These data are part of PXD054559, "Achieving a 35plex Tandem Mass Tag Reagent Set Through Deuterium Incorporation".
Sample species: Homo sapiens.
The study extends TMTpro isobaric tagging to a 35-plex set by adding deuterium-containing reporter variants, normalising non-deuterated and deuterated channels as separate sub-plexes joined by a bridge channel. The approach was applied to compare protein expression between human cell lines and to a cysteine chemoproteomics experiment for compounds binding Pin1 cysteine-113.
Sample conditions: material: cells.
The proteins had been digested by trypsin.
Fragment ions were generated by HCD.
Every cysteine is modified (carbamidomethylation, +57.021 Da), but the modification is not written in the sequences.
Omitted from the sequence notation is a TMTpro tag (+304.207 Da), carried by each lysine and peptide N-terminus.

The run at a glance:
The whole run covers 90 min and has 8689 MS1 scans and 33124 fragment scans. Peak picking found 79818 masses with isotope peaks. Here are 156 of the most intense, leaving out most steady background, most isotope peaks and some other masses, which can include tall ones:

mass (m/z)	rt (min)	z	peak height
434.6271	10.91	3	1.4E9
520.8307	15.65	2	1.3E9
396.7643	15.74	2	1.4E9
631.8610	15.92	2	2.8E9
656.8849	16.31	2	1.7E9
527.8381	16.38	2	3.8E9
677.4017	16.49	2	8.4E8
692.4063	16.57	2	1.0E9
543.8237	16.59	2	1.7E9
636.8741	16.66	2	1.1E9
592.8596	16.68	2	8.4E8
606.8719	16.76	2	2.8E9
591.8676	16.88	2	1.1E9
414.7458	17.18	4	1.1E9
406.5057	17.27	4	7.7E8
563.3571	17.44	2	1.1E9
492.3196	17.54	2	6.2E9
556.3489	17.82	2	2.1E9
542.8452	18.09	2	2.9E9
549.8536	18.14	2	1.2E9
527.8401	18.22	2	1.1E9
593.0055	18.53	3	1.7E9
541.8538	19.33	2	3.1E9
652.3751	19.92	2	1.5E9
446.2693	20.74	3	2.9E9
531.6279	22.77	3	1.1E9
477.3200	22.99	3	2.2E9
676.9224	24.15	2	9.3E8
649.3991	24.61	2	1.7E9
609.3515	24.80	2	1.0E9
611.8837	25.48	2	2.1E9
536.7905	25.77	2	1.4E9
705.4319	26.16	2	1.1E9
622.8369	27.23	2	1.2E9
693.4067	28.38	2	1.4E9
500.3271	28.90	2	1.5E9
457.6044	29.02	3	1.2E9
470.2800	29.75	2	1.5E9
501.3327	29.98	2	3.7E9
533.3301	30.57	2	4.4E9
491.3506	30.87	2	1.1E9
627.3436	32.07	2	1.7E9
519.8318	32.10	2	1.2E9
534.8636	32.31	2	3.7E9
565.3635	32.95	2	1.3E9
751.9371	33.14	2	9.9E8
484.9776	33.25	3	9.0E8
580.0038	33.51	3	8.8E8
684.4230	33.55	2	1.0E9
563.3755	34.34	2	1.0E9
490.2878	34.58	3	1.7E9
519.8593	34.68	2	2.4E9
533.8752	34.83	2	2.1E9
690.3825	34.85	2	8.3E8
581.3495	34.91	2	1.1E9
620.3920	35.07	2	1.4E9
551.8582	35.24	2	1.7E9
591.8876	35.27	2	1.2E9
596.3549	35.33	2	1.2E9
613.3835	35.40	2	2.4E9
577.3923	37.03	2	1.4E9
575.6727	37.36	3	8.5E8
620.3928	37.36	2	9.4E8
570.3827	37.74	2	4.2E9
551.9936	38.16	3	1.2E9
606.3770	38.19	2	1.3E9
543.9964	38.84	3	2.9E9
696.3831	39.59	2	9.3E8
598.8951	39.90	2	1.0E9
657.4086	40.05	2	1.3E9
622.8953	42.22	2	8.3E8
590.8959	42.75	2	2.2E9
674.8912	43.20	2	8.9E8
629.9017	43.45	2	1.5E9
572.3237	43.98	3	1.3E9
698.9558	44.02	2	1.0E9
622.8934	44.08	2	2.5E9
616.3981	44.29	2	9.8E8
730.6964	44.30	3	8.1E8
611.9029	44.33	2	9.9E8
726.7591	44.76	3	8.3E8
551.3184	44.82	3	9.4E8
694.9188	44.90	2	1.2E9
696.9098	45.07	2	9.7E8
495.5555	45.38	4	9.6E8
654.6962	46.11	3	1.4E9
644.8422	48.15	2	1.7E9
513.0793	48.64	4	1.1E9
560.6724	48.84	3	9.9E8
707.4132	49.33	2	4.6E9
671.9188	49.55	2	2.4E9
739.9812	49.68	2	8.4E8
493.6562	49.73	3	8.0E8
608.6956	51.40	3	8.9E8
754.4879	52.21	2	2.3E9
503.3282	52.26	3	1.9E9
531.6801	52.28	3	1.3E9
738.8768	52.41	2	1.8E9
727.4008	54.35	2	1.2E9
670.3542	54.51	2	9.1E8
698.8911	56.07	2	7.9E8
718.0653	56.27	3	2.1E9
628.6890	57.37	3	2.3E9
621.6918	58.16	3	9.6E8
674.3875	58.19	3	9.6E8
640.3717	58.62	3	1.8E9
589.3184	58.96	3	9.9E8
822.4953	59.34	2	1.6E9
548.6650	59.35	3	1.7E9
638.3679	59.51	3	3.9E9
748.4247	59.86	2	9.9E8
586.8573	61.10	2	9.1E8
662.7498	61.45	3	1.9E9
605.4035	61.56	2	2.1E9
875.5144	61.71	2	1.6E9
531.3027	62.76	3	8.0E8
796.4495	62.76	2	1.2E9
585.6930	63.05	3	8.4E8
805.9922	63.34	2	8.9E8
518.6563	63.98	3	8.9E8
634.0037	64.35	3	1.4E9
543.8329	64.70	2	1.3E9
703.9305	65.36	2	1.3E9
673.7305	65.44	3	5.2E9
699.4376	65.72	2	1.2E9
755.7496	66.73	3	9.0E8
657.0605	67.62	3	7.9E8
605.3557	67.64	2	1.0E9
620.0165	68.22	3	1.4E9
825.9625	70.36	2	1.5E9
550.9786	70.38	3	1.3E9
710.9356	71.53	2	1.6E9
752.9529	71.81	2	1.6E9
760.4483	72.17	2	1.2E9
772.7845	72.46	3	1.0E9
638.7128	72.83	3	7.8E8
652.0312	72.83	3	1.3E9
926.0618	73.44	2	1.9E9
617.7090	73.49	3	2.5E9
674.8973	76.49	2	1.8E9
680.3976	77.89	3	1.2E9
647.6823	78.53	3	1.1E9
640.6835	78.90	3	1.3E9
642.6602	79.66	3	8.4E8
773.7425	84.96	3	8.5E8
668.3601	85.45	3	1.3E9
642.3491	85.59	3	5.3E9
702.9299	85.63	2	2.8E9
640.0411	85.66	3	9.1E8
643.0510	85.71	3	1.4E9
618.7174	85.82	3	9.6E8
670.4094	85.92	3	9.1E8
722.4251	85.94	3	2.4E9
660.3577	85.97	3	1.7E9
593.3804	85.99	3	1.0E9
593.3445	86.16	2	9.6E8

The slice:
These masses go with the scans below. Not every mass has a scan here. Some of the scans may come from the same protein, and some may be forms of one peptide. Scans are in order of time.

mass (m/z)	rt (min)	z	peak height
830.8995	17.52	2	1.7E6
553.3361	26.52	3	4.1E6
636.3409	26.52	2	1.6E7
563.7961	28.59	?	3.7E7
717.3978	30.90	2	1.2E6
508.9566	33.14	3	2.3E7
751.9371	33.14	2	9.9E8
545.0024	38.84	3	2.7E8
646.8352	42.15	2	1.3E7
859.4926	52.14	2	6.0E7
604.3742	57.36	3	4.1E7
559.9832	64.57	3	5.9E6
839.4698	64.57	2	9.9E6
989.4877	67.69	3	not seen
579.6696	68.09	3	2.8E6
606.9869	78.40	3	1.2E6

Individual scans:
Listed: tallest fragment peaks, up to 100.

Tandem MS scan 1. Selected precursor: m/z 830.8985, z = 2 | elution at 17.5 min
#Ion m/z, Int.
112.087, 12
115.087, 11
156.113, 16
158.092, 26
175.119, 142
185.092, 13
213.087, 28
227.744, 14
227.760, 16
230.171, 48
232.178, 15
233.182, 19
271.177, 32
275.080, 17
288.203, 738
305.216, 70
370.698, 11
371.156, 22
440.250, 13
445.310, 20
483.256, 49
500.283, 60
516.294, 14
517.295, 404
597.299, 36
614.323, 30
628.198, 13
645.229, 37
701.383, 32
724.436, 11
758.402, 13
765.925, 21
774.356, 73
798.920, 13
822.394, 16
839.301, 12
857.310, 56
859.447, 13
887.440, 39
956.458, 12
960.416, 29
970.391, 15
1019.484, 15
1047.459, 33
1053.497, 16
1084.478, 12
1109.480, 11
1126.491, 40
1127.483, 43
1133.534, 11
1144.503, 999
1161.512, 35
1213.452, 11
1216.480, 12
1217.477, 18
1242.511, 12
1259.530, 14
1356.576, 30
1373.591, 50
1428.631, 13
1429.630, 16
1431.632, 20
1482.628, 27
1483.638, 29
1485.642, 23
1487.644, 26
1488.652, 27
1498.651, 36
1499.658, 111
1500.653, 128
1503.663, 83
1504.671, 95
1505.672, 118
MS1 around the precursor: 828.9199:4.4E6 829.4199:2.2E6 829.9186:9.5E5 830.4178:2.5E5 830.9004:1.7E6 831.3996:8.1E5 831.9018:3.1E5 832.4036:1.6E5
Candidate sequences:
1. PDPSGECNPDLR (confidence 99%)
From: Histone-binding protein RBBP4 (RBBP4, Q09028) (or a close relative)
Ion assignments:
ion	m/z
y1	175.12
y2	288.20
y4	500.28
y5	614.32
y6	774.36
y8	960.42
y10	1144.50
y11	1259.53
b2	517.30
b4	701.38
b5	758.40
b6	887.44
b7	1047.46
b8	1161.51
b10	1373.59
y1-NH3	158.09
y2-NH3	271.18
y4-NH3	483.26
y5-NH3	597.30
y10-H2O	1126.49
y10-NH3	1127.48
y11-NH3	1242.51
b10-NH3	1356.58
a6	859.45
a7	1019.48
p-NH3 2+	822.39
int(PS)	185.09
int(DP)	213.09
int(CN)	275.08
int(PSGE)	371.16
int(PSGECN)	645.23
imm(R-NH3)	112.09
intact tag	305.22

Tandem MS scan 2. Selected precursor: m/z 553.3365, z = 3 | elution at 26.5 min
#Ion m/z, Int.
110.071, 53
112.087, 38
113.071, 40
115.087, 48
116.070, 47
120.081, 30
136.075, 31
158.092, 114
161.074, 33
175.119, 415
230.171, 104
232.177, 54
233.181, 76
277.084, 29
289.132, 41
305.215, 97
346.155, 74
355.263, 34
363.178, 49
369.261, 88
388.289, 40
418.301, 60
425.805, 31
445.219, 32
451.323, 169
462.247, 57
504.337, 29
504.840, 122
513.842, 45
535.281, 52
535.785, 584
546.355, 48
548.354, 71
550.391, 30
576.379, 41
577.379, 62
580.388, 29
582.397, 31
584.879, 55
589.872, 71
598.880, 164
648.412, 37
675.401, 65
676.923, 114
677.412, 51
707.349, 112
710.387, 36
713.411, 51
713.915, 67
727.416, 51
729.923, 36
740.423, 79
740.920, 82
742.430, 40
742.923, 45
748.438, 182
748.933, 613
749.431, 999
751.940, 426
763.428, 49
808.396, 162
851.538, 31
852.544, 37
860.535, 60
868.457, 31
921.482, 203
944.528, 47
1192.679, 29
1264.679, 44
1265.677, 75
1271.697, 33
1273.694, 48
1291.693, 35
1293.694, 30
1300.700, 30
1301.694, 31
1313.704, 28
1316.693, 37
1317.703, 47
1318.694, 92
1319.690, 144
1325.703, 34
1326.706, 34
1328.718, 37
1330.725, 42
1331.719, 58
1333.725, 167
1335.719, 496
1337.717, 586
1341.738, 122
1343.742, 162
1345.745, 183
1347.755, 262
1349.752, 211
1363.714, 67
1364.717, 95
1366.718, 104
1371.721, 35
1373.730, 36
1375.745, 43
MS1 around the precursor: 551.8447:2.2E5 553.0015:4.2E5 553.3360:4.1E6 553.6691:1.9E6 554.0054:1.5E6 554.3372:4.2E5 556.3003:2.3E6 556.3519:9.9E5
Candidate sequences:
1. KLTGSTVGMR (confidence 99%)
From: Diphosphomevalonate decarboxylase (MVD, P53602)
Ion assignments:
ion	m/z
y1	175.12
y3	363.18
y4	462.25
y7	707.35
y8	808.40
y9	921.48
b1 2+	369.26
b2 2+	425.81
b4 2+	504.84
b5 2+	548.35
b6 2+	598.88
b7 2+	648.41
b8 2+	676.92
y1-NH3	158.09
y2-NH3	289.13
y3-NH3	346.16
y4-NH3	445.22
b6-H2O 2+	589.87
imm(R-NH3)	112.09
intact tag	305.22

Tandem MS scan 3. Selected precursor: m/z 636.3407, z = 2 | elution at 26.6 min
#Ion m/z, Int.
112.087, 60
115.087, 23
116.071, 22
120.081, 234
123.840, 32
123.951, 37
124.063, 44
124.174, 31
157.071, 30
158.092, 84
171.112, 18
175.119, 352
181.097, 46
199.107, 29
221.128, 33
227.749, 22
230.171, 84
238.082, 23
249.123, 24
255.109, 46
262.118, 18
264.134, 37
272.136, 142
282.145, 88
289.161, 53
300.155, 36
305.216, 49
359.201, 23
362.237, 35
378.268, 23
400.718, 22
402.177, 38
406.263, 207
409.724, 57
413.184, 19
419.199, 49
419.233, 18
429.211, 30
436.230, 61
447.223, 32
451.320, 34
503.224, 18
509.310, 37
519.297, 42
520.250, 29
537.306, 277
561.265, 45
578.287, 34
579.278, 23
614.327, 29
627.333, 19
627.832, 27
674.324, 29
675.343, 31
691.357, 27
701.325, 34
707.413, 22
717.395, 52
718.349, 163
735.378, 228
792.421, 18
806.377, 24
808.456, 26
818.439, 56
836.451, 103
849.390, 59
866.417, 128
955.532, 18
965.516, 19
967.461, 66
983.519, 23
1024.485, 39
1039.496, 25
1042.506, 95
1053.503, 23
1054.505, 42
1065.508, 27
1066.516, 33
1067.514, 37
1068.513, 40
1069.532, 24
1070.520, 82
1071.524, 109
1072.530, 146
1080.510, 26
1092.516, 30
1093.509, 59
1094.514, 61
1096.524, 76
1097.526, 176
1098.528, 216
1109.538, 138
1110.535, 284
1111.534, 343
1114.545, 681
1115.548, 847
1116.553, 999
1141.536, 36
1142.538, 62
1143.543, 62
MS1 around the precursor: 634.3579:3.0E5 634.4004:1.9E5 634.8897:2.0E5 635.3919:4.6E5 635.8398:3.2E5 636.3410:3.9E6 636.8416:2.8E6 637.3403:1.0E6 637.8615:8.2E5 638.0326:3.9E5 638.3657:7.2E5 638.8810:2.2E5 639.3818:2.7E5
Candidate sequences:
1. TMPTTFNR (confidence 99%)
From: Asparagine synthetase domain-containing protein 1 (ASNSD1, Q9NWL6)
Ion assignments:
ion	m/z
y1	175.12
y2	289.16
y3	436.23
y6	735.38
y7	866.42
b1	406.26
b2	537.31
b5	836.45
b6	983.52
y1-NH3	158.09
y2-NH3	272.14
y3-NH3	419.20
y4-NH3	520.25
y6-NH3	718.35
y7-NH3	849.39
b2-H2O	519.30
b4-H2O	717.40
b5-H2O	818.44
b6-H2O	965.52
a1	378.27
a2	509.31
a5	808.46
p-H2O 2+	627.33
p-NH3 2+	627.83
int(PTT-H2O)	282.15
int(PTT)	300.16
int(PTTF)	447.22
int(PTTFN)	561.27
imm(R-NH3)	112.09
imm(F)	120.08
intact tag	305.22

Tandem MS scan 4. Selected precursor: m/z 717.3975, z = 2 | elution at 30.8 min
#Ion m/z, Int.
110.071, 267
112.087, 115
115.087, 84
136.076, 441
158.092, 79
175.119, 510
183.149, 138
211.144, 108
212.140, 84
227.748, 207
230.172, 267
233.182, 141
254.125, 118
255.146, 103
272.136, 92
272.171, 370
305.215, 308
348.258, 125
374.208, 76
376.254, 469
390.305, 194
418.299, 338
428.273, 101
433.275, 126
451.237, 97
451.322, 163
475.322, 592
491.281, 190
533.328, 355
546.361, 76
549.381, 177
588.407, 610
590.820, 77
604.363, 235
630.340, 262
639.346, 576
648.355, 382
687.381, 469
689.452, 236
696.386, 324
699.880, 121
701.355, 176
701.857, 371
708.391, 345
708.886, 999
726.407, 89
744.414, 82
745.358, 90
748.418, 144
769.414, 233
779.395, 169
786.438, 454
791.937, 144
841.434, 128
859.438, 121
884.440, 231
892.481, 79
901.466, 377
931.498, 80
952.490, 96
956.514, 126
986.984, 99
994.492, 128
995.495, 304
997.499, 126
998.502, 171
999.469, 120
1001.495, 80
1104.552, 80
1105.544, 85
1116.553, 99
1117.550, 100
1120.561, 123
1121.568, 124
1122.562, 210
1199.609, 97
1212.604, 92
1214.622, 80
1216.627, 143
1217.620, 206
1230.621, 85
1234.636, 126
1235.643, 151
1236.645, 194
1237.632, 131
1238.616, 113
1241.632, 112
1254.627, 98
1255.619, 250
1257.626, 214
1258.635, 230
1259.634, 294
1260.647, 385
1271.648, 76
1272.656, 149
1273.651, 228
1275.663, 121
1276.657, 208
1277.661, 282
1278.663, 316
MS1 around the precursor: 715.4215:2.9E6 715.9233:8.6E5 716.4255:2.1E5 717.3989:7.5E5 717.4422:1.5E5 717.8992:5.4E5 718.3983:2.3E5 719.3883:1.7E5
Candidate sequences:
1. LDDMINRPR (confidence 99%)
From: Ubiquitin carboxyl-terminal hydrolase 9X (USP9X, Q93008) (or a close relative)
Ion assignments:
ion	m/z
y1	175.12
y2	272.17
y3	428.27
y6	786.44
y7	901.47
y7 2+	451.24
b1	418.30
b2	533.33
b3	648.36
b4	779.40
b5	892.48
b8 2+	630.34
y1-NH3	158.09
y2-NH3	255.15
y6-NH3	769.41
y7-NH3	884.44
y8-NH3	999.47
a1	390.31
p-H2O 2+	708.39
p-NH3 2+	708.89
imm(R-NH3)	112.09
intact tag	305.22

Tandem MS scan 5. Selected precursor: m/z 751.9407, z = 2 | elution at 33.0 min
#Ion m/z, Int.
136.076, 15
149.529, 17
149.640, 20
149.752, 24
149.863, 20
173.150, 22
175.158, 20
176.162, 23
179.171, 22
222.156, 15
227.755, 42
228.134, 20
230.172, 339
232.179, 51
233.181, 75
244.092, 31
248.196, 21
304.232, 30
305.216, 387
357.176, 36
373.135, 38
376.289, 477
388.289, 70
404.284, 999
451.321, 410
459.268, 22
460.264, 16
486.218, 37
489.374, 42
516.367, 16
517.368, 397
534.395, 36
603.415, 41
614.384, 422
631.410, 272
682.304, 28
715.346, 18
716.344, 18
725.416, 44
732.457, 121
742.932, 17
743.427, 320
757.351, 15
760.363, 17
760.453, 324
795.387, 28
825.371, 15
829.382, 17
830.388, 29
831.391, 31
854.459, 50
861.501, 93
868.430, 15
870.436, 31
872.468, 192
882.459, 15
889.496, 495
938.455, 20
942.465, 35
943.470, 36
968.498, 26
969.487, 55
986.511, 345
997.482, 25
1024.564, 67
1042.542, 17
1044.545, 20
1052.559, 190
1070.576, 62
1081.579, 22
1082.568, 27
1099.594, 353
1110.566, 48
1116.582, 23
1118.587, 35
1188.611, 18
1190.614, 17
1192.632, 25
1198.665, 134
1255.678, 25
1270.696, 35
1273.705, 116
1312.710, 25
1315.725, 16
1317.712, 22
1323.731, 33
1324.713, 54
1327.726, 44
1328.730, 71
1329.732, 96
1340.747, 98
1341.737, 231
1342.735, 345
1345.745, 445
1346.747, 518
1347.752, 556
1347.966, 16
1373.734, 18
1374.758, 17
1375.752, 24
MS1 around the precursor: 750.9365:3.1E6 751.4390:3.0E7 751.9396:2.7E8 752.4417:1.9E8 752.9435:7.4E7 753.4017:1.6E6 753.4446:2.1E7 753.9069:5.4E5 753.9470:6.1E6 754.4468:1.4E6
Candidate sequences:
1. VINEEYK (confidence 99%)
From: Histone-binding protein RBBP4 (RBBP4, Q09028) (or a close relative)
Ion assignments:
ion	m/z
y1	451.32
y2	614.38
y3	743.43
y4	872.47
y5	986.51
y6	1099.59
b1	404.28
b2	517.37
b3	631.41
b4	760.45
b5	889.50
b6	1052.56
y3-H2O	725.42
y4-H2O	854.46
y5-H2O	968.50
y5-NH3	969.49
y6-H2O	1081.58
y6-NH3	1082.57
a1	376.29
a2	489.37
a3	603.42
a4	732.46
a5	861.50
a6	1024.56
p-H2O 2+	742.93
int(IN)	228.13
int(NE)	244.09
int(INE)	357.18
int(NEE)	373.14
int(INEE)	486.22
imm(Y)	136.08
intact tag	305.22

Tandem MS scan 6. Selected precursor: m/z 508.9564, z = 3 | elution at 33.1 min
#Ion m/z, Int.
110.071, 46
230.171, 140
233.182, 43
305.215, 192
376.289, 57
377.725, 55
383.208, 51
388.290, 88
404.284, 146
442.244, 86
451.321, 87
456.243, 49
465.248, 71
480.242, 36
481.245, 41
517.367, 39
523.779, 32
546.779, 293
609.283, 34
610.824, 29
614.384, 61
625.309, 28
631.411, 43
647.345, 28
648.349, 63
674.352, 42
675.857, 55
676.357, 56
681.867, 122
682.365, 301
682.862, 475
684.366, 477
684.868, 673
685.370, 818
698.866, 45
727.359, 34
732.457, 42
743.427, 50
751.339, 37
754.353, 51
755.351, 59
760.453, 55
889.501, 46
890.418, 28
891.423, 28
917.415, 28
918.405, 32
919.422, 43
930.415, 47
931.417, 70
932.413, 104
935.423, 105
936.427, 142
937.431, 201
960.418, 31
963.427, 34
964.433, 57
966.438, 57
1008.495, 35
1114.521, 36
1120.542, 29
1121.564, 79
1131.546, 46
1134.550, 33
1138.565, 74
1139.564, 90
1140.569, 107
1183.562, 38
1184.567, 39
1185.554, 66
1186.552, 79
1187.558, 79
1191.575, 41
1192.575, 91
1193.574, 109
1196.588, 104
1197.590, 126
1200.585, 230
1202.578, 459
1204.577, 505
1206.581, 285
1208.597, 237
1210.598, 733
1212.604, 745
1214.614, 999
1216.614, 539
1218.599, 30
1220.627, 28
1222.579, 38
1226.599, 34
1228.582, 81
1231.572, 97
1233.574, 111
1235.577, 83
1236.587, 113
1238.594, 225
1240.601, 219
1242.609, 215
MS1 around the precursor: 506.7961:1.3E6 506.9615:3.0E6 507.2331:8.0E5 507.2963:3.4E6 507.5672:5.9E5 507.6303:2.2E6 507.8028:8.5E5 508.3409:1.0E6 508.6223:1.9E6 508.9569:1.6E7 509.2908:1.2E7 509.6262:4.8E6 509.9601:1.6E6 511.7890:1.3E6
Candidate sequences:
1. VINEEYK, carrying a sodium ion in place of a proton (+21.982 Da) at an undetermined site (confidence 40%)
From: Histone-binding protein RBBP4 (RBBP4, Q09028) (or a close relative), if the peptide is right
Ion assignments:
ion	m/z
y1	451.32
y2	614.38
y3 2+	383.21
y5	1008.50
b1	404.28
b2	517.37
b3	631.41
b4	760.45
b4-NH3	743.43
a1	376.29
a4	732.46
intact tag	305.22

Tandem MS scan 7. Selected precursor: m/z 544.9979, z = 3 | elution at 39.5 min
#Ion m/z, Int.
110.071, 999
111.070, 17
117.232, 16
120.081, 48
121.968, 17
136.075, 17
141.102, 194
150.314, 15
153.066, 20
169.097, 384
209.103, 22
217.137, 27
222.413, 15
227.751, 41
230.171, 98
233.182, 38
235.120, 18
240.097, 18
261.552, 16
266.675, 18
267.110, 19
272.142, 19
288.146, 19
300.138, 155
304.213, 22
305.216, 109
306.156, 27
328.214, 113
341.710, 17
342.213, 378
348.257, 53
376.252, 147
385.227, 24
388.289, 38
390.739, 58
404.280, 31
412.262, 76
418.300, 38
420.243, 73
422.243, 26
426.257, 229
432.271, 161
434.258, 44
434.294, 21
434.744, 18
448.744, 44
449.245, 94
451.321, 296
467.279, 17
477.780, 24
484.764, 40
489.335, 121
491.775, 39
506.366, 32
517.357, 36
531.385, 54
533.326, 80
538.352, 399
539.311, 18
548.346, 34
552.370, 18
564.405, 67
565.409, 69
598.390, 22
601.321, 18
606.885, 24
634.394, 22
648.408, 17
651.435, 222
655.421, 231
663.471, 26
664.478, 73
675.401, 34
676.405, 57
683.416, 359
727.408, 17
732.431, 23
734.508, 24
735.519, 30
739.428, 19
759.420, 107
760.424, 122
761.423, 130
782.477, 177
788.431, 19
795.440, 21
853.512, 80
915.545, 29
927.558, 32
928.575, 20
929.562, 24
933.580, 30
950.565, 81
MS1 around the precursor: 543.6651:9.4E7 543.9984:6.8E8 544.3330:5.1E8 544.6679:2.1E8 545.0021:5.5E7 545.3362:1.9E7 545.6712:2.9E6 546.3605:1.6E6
Candidate sequences:
1. ALGHPAMLSK (confidence 99%)
From: Ubiquitin carboxyl-terminal hydrolase 9X (USP9X, Q93008)
Ion assignments:
ion	m/z
y1	451.32
y2	538.35
y3	651.44
y4	782.48
y5	853.51
y6	950.57
b1	376.25
b2	489.34
b4	683.42
b4 2+	342.21
b5 2+	390.74
b6 2+	426.26
b7 2+	491.78
y1-NH3	434.29
y6-NH3 2+	467.28
a1	348.26
a4	655.42
int(PA-CO)	141.10
int(PA)	169.10
int(HP)	235.12
int(PAM)	300.14
int(HPA)	306.16
imm(H)	110.07
intact tag	305.22

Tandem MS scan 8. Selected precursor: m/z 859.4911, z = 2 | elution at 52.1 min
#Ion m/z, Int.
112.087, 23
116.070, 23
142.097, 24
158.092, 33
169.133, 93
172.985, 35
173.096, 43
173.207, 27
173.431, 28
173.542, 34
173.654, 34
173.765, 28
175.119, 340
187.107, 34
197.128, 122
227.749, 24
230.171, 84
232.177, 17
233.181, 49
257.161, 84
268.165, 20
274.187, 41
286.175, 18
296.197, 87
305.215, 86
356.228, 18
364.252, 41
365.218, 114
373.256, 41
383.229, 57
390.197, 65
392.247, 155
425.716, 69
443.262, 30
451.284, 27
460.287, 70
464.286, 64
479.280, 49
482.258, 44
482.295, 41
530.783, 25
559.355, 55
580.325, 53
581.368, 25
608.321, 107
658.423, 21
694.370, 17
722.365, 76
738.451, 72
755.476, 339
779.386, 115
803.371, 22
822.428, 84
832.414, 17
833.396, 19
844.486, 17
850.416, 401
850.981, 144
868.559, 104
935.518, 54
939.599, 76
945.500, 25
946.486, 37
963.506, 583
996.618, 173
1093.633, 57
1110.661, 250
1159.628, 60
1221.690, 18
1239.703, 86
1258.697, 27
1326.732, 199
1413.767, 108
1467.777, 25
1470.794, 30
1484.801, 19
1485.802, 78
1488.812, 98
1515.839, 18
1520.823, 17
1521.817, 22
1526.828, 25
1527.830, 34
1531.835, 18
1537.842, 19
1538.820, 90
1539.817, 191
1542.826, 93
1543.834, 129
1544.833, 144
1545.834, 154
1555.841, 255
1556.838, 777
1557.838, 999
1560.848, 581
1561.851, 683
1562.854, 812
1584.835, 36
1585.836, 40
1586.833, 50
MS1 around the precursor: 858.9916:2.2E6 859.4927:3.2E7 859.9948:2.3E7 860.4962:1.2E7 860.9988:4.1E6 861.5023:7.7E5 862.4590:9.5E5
Candidate sequences:
1. SSENGALPVVSVVR (confidence 99%)
From: Exosome complex component CSL4 (EXOSC1, Q9Y3B2)
Ion assignments:
ion	m/z
y1	175.12
y2	274.19
y3	373.26
y4	460.29
y5	559.36
y6	658.42
y7	755.48
y8	868.56
y9	939.60
y10	996.62
y11	1110.66
y12	1239.70
y13	1326.73
b1	392.25
b2	479.28
b3	608.32
b4	722.37
b5	779.39
b6	850.42
b7	963.51
b9	1159.63
b10	1258.70
y1-NH3	158.09
y2-NH3	257.16
y3-NH3	356.23
y4-NH3	443.26
y7-NH3	738.45
y11-NH3	1093.63
y12-H2O	1221.69
b6-H2O	832.41
b6-NH3	833.40
b7-H2O	945.50
b7-NH3	946.49
b13-NH3	1526.83
a1	364.25
a2	451.28
a3	580.33
a4	694.37
a6	822.43
p-NH3 2+	850.98
int(VVS-H2O)	268.17
int(VVS)	286.18
int(PVV)	296.20
int(PVVS)	383.23
int(PVVSV)	482.30
int(PVVSVV)	581.37
imm(R-NH3)	112.09
intact tag	305.22
b13-NH3 M+1	1527.83

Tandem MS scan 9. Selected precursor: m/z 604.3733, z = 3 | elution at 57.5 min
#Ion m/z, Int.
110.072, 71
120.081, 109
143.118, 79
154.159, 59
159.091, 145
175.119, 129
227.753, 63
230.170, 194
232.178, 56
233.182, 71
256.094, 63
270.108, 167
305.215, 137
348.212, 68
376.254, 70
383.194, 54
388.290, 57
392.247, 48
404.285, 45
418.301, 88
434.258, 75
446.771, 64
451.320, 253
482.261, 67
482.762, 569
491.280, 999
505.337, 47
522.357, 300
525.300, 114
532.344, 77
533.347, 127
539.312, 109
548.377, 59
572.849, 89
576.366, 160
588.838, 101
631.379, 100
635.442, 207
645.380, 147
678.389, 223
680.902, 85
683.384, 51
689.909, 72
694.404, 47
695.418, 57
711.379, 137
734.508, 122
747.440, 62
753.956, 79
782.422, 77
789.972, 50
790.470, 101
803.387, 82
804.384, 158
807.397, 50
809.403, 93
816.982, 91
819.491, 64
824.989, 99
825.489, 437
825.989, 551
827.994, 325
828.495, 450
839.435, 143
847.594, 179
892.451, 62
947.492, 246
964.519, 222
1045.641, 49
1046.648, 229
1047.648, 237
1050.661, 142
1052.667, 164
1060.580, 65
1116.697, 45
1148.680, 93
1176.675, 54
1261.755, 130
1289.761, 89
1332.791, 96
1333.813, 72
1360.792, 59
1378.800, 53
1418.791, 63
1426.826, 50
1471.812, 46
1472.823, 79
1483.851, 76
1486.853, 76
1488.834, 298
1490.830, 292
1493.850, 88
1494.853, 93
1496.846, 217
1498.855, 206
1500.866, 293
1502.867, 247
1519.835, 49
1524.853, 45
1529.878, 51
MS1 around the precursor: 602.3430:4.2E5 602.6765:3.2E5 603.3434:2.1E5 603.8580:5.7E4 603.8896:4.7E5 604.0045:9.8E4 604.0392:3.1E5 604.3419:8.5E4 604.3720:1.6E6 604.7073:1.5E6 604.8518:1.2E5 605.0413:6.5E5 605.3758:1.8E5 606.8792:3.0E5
Candidate sequences:
1. SFRPGDIVLAK (confidence 99%)
From: Exosome complex component CSL4 (EXOSC1, Q9Y3B2)
Ion assignments:
ion	m/z
y1	451.32
y2	522.36
y3	635.44
y4	734.51
y5	847.59
y8	1116.70
b1	392.25
b2	539.31
b3	695.42
b3 2+	348.21
b6	964.52
b6 2+	482.76
b8	1176.68
b8 2+	588.84
b9	1289.76
b9 2+	645.38
b10	1360.79
b10 2+	680.90
b3-NH3	678.39
b6-NH3	947.49
b7-NH3	1060.58
a8	1148.68
a9	1261.76
a10	1332.79
int(PGD)	270.11
int(PGDI)	383.19
int(PGDIV)	482.26
imm(F)	120.08
intact tag	305.22

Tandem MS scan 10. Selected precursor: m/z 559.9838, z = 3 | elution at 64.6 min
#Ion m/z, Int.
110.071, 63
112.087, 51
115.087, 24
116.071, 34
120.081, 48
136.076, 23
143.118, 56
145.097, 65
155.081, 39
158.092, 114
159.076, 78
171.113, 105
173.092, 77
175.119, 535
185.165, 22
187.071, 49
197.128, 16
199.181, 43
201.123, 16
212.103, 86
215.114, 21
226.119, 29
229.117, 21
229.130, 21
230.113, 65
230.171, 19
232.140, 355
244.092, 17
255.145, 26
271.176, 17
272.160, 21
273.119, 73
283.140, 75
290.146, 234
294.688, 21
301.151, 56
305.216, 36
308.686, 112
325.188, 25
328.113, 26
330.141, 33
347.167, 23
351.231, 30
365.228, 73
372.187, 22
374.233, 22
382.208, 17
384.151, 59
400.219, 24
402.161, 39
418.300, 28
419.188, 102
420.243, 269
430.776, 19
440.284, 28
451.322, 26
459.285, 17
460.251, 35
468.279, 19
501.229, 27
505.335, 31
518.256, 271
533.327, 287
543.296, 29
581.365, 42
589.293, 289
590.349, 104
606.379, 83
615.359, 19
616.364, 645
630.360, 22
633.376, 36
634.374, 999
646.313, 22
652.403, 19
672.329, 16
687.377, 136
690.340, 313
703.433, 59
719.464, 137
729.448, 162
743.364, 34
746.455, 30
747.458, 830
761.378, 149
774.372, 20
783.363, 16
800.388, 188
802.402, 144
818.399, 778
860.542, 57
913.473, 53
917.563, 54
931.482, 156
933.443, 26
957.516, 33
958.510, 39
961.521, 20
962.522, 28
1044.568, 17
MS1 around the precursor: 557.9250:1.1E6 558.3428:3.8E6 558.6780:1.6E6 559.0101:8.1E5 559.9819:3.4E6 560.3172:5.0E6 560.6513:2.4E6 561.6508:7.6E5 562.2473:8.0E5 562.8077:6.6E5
Candidate sequences:
1. DLTLLGATAVEDR (confidence 99%)
From: Phospholipid-transporting ATPase IH (ATP11A, P98196)
Ion assignments:
ion	m/z
y1	175.12
y2	290.15
y3	419.19
y4	518.26
y5	589.29
y6	690.34
y7	761.38
y8	818.40
y9	931.48
y10	1044.57
b1	420.24
b2	533.33
b3	634.37
b4	747.46
b5	860.54
b6	917.56
y1-NH3	158.09
y2-NH3	273.12
y3-NH3	402.16
y4-NH3	501.23
y6-H2O	672.33
y7-H2O	743.36
y7-H2O 2+	372.19
y8-H2O	800.39
y9-H2O	913.47
b3-H2O	616.36
b4-H2O	729.45
a2	505.34
a3	606.38
a4	719.46
int(LG-CO)	143.12
int(AT-CO)	145.10
int(AT-H2O)	155.08
int(LG)	171.11
int(AT)	173.09
int(VE-CO)	201.12
int(GAT-H2O)	212.10
int(VE)	229.12
int(GAT)	230.11
int(TAV)	272.16
int(GATA)	301.15
imm(R-NH3)	112.09
intact tag	305.22

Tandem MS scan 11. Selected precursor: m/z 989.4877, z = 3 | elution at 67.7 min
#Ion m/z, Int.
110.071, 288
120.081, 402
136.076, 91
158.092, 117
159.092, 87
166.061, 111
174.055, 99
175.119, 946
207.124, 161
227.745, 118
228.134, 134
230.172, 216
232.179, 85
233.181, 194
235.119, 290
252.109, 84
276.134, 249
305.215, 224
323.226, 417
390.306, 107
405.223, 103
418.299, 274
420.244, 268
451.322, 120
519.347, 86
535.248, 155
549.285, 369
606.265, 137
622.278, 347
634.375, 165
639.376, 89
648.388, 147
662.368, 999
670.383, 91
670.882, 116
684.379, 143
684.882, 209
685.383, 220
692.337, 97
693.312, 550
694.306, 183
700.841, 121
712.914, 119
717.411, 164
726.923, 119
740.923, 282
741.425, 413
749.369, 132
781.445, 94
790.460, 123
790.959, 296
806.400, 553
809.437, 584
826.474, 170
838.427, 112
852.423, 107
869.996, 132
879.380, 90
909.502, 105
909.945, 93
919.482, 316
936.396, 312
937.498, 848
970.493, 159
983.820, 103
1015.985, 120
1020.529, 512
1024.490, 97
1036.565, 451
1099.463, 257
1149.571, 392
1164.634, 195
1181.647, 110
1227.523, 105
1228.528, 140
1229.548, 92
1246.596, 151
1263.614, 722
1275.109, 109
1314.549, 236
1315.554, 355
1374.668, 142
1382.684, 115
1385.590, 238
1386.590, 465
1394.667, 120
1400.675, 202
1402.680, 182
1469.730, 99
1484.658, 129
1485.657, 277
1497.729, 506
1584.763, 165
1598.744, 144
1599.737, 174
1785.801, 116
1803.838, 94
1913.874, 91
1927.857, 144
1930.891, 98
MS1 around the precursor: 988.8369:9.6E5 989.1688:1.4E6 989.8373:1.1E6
Candidate sequences:
1. DEIFQVQW(+31.99)SPHNETILASSGTDR (confidence 90%)
From: Histone-binding protein RBBP4 (RBBP4, Q09028)
Ion assignments:
ion	m/z
y1	175.12
y5	535.25
y6	622.28
y7	693.31
y8	806.40
y9	919.48
y10	1020.53
y11	1149.57
y12	1263.61
y13	1400.68
y13 2+	700.84
y14	1497.73
y14 2+	749.37
y15	1584.76
y17	1930.89
b1	420.24
b2	549.29
b3	662.37
b4	809.44
b5	937.50
b6	1036.57
b7	1164.63
b8	1382.68
b9	1469.73
b11 2+	852.42
b14 2+	1024.49
y1-NH3	158.09
y12-NH3	1246.60
y13-NH3 2+	692.34
y16-NH3	1785.80
y17-NH3	1913.87
b14-NH3 2+	1015.99
a3	634.38
a4	781.45
a5	909.50
p-NH3 3+	983.82
int(PH-CO)	207.12
int(QV)	228.13
int(PH)	235.12
int(HN)	252.11
int(FQ)	276.13
imm(H)	110.07
imm(F)	120.08
imm(W)	159.09
intact tag	305.22

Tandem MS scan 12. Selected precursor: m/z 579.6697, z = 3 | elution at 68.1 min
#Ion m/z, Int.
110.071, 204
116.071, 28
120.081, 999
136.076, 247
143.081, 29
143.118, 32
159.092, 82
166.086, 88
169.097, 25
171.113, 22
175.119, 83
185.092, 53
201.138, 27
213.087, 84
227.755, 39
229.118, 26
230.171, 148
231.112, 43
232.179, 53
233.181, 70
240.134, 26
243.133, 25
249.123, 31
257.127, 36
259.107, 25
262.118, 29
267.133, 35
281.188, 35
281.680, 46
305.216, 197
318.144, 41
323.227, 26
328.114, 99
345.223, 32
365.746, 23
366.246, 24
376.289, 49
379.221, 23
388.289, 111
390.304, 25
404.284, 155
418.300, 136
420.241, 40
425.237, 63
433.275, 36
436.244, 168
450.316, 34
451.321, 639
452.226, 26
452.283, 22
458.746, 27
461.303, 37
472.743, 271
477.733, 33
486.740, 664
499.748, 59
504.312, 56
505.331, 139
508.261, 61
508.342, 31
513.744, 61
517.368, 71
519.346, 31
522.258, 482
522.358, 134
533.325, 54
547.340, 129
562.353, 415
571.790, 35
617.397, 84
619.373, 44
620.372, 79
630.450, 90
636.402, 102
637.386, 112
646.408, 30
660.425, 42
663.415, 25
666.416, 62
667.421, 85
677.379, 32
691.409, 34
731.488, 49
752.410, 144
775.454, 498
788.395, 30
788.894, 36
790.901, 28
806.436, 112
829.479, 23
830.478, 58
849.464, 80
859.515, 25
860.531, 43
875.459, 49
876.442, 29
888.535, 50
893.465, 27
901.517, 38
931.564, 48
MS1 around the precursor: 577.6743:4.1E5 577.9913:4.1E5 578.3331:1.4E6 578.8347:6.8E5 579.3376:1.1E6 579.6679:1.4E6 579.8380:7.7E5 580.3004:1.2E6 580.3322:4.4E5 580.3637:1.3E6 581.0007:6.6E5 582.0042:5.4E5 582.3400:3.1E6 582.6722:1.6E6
Candidate sequences:
1. LELDIPDDAK (confidence 99%)
From: Disks large-associated protein 5 (DLGAP5, Q15398)
Ion assignments:
ion	m/z
y1	451.32
y2	522.36
y3	637.39
y4	752.41
y5	849.46
y5 2+	425.24
b1	418.30
b2	547.34
b3	660.43
b4	775.45
b5	888.54
y2-NH3	505.33
y3-H2O	619.37
a1	390.30
a2	519.35
int(PDD)	328.11
intact tag	305.22

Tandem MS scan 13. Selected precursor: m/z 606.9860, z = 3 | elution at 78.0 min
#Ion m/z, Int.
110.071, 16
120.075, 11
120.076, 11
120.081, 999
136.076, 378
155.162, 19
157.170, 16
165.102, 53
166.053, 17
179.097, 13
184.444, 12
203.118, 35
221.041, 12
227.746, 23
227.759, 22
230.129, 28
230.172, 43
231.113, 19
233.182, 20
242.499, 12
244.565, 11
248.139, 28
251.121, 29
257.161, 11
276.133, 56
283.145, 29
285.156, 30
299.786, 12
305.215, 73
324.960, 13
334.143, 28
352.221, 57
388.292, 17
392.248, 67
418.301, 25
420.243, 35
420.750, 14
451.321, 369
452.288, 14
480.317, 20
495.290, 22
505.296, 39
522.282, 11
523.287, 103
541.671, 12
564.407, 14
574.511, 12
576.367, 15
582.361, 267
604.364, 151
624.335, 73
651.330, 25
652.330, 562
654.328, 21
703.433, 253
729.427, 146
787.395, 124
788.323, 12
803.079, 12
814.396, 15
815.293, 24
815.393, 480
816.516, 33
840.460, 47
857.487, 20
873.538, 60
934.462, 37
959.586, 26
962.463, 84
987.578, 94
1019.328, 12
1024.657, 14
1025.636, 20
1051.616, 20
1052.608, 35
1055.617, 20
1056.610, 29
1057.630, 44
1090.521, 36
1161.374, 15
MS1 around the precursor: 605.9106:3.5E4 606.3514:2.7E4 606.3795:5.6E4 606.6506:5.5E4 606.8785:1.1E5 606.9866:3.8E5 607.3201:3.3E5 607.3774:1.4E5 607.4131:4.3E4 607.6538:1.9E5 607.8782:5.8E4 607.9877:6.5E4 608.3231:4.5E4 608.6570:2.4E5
Candidate sequences:
1. SMEYFQFMK (confidence 99%)
From: Ubiquitin carboxyl-terminal hydrolase 9X (USP9X, Q93008)
Ion assignments:
ion	m/z
y1	451.32
y2	582.36
y3	729.43
y4	857.49
b1	392.25
b2	523.29
b3	652.33
b4	815.39
b5	962.46
b6	1090.52
y4-NH3	840.46
a2	495.29
a3	624.34
a4	787.40
a5	934.46
int(FQ-CO)	248.14
int(FQ)	276.13
imm(F)	120.08
imm(Y)	136.08
intact tag	305.22

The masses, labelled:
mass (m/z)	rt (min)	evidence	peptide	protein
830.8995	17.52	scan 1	PDPSGECNPDLR	RBBP4 (or a close relative)
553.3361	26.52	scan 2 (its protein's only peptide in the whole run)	KLTGSTVGMR	MVD (rests on one peptide)
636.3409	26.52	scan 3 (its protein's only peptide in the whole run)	TMPTTFNR	ASNSD1 (rests on one peptide)
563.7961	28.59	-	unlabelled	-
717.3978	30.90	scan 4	LDDMINRPR	USP9X (or a close relative)
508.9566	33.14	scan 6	VINEEYK, carrying a sodium ion in place of a proton (+21.982 Da) at an undetermined site (only a guess)	RBBP4 (or a close relative), if the peptide is right
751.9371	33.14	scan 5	VINEEYK	RBBP4 (or a close relative)
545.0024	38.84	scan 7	ALGHPAMLSK	USP9X
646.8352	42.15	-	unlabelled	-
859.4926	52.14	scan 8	SSENGALPVVSVVR	EXOSC1
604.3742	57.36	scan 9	SFRPGDIVLAK	EXOSC1
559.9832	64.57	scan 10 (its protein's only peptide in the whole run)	DLTLLGATAVEDR	ATP11A (rests on one peptide)
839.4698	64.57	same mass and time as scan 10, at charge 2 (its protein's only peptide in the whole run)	DLTLLGATAVEDR	ATP11A (rests on one peptide)
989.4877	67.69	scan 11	DEIFQVQW(+31.99)SPHNETILASSGTDR	RBBP4
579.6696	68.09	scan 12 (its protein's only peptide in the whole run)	LELDIPDDAK	DLGAP5 (rests on one peptide)
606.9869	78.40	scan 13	SMEYFQFMK	USP9X

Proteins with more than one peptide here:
- Scans 1, 5 and 11: 3 peptides of Histone-binding protein RBBP4 (RBBP4, Q09028). These scans cover residues 16-22, 161-172 and 318-340 of its 425 residues. 2 of the peptides could also come from a close relative. Scan 6 may belong here too.
- Scans 4, 7 and 13: 3 peptides of Ubiquitin carboxyl-terminal hydrolase 9X (USP9X, Q93008). These scans cover residues 75-83, 1703-1712 and 2006-2014 of its 2554 residues. 1 of the peptides could also come from a close relative.
- Scans 8 and 9: 2 peptides of Exosome complex component CSL4 (EXOSC1, Q9Y3B2). These scans cover residues 44-57 and 121-131 of its 195 residues.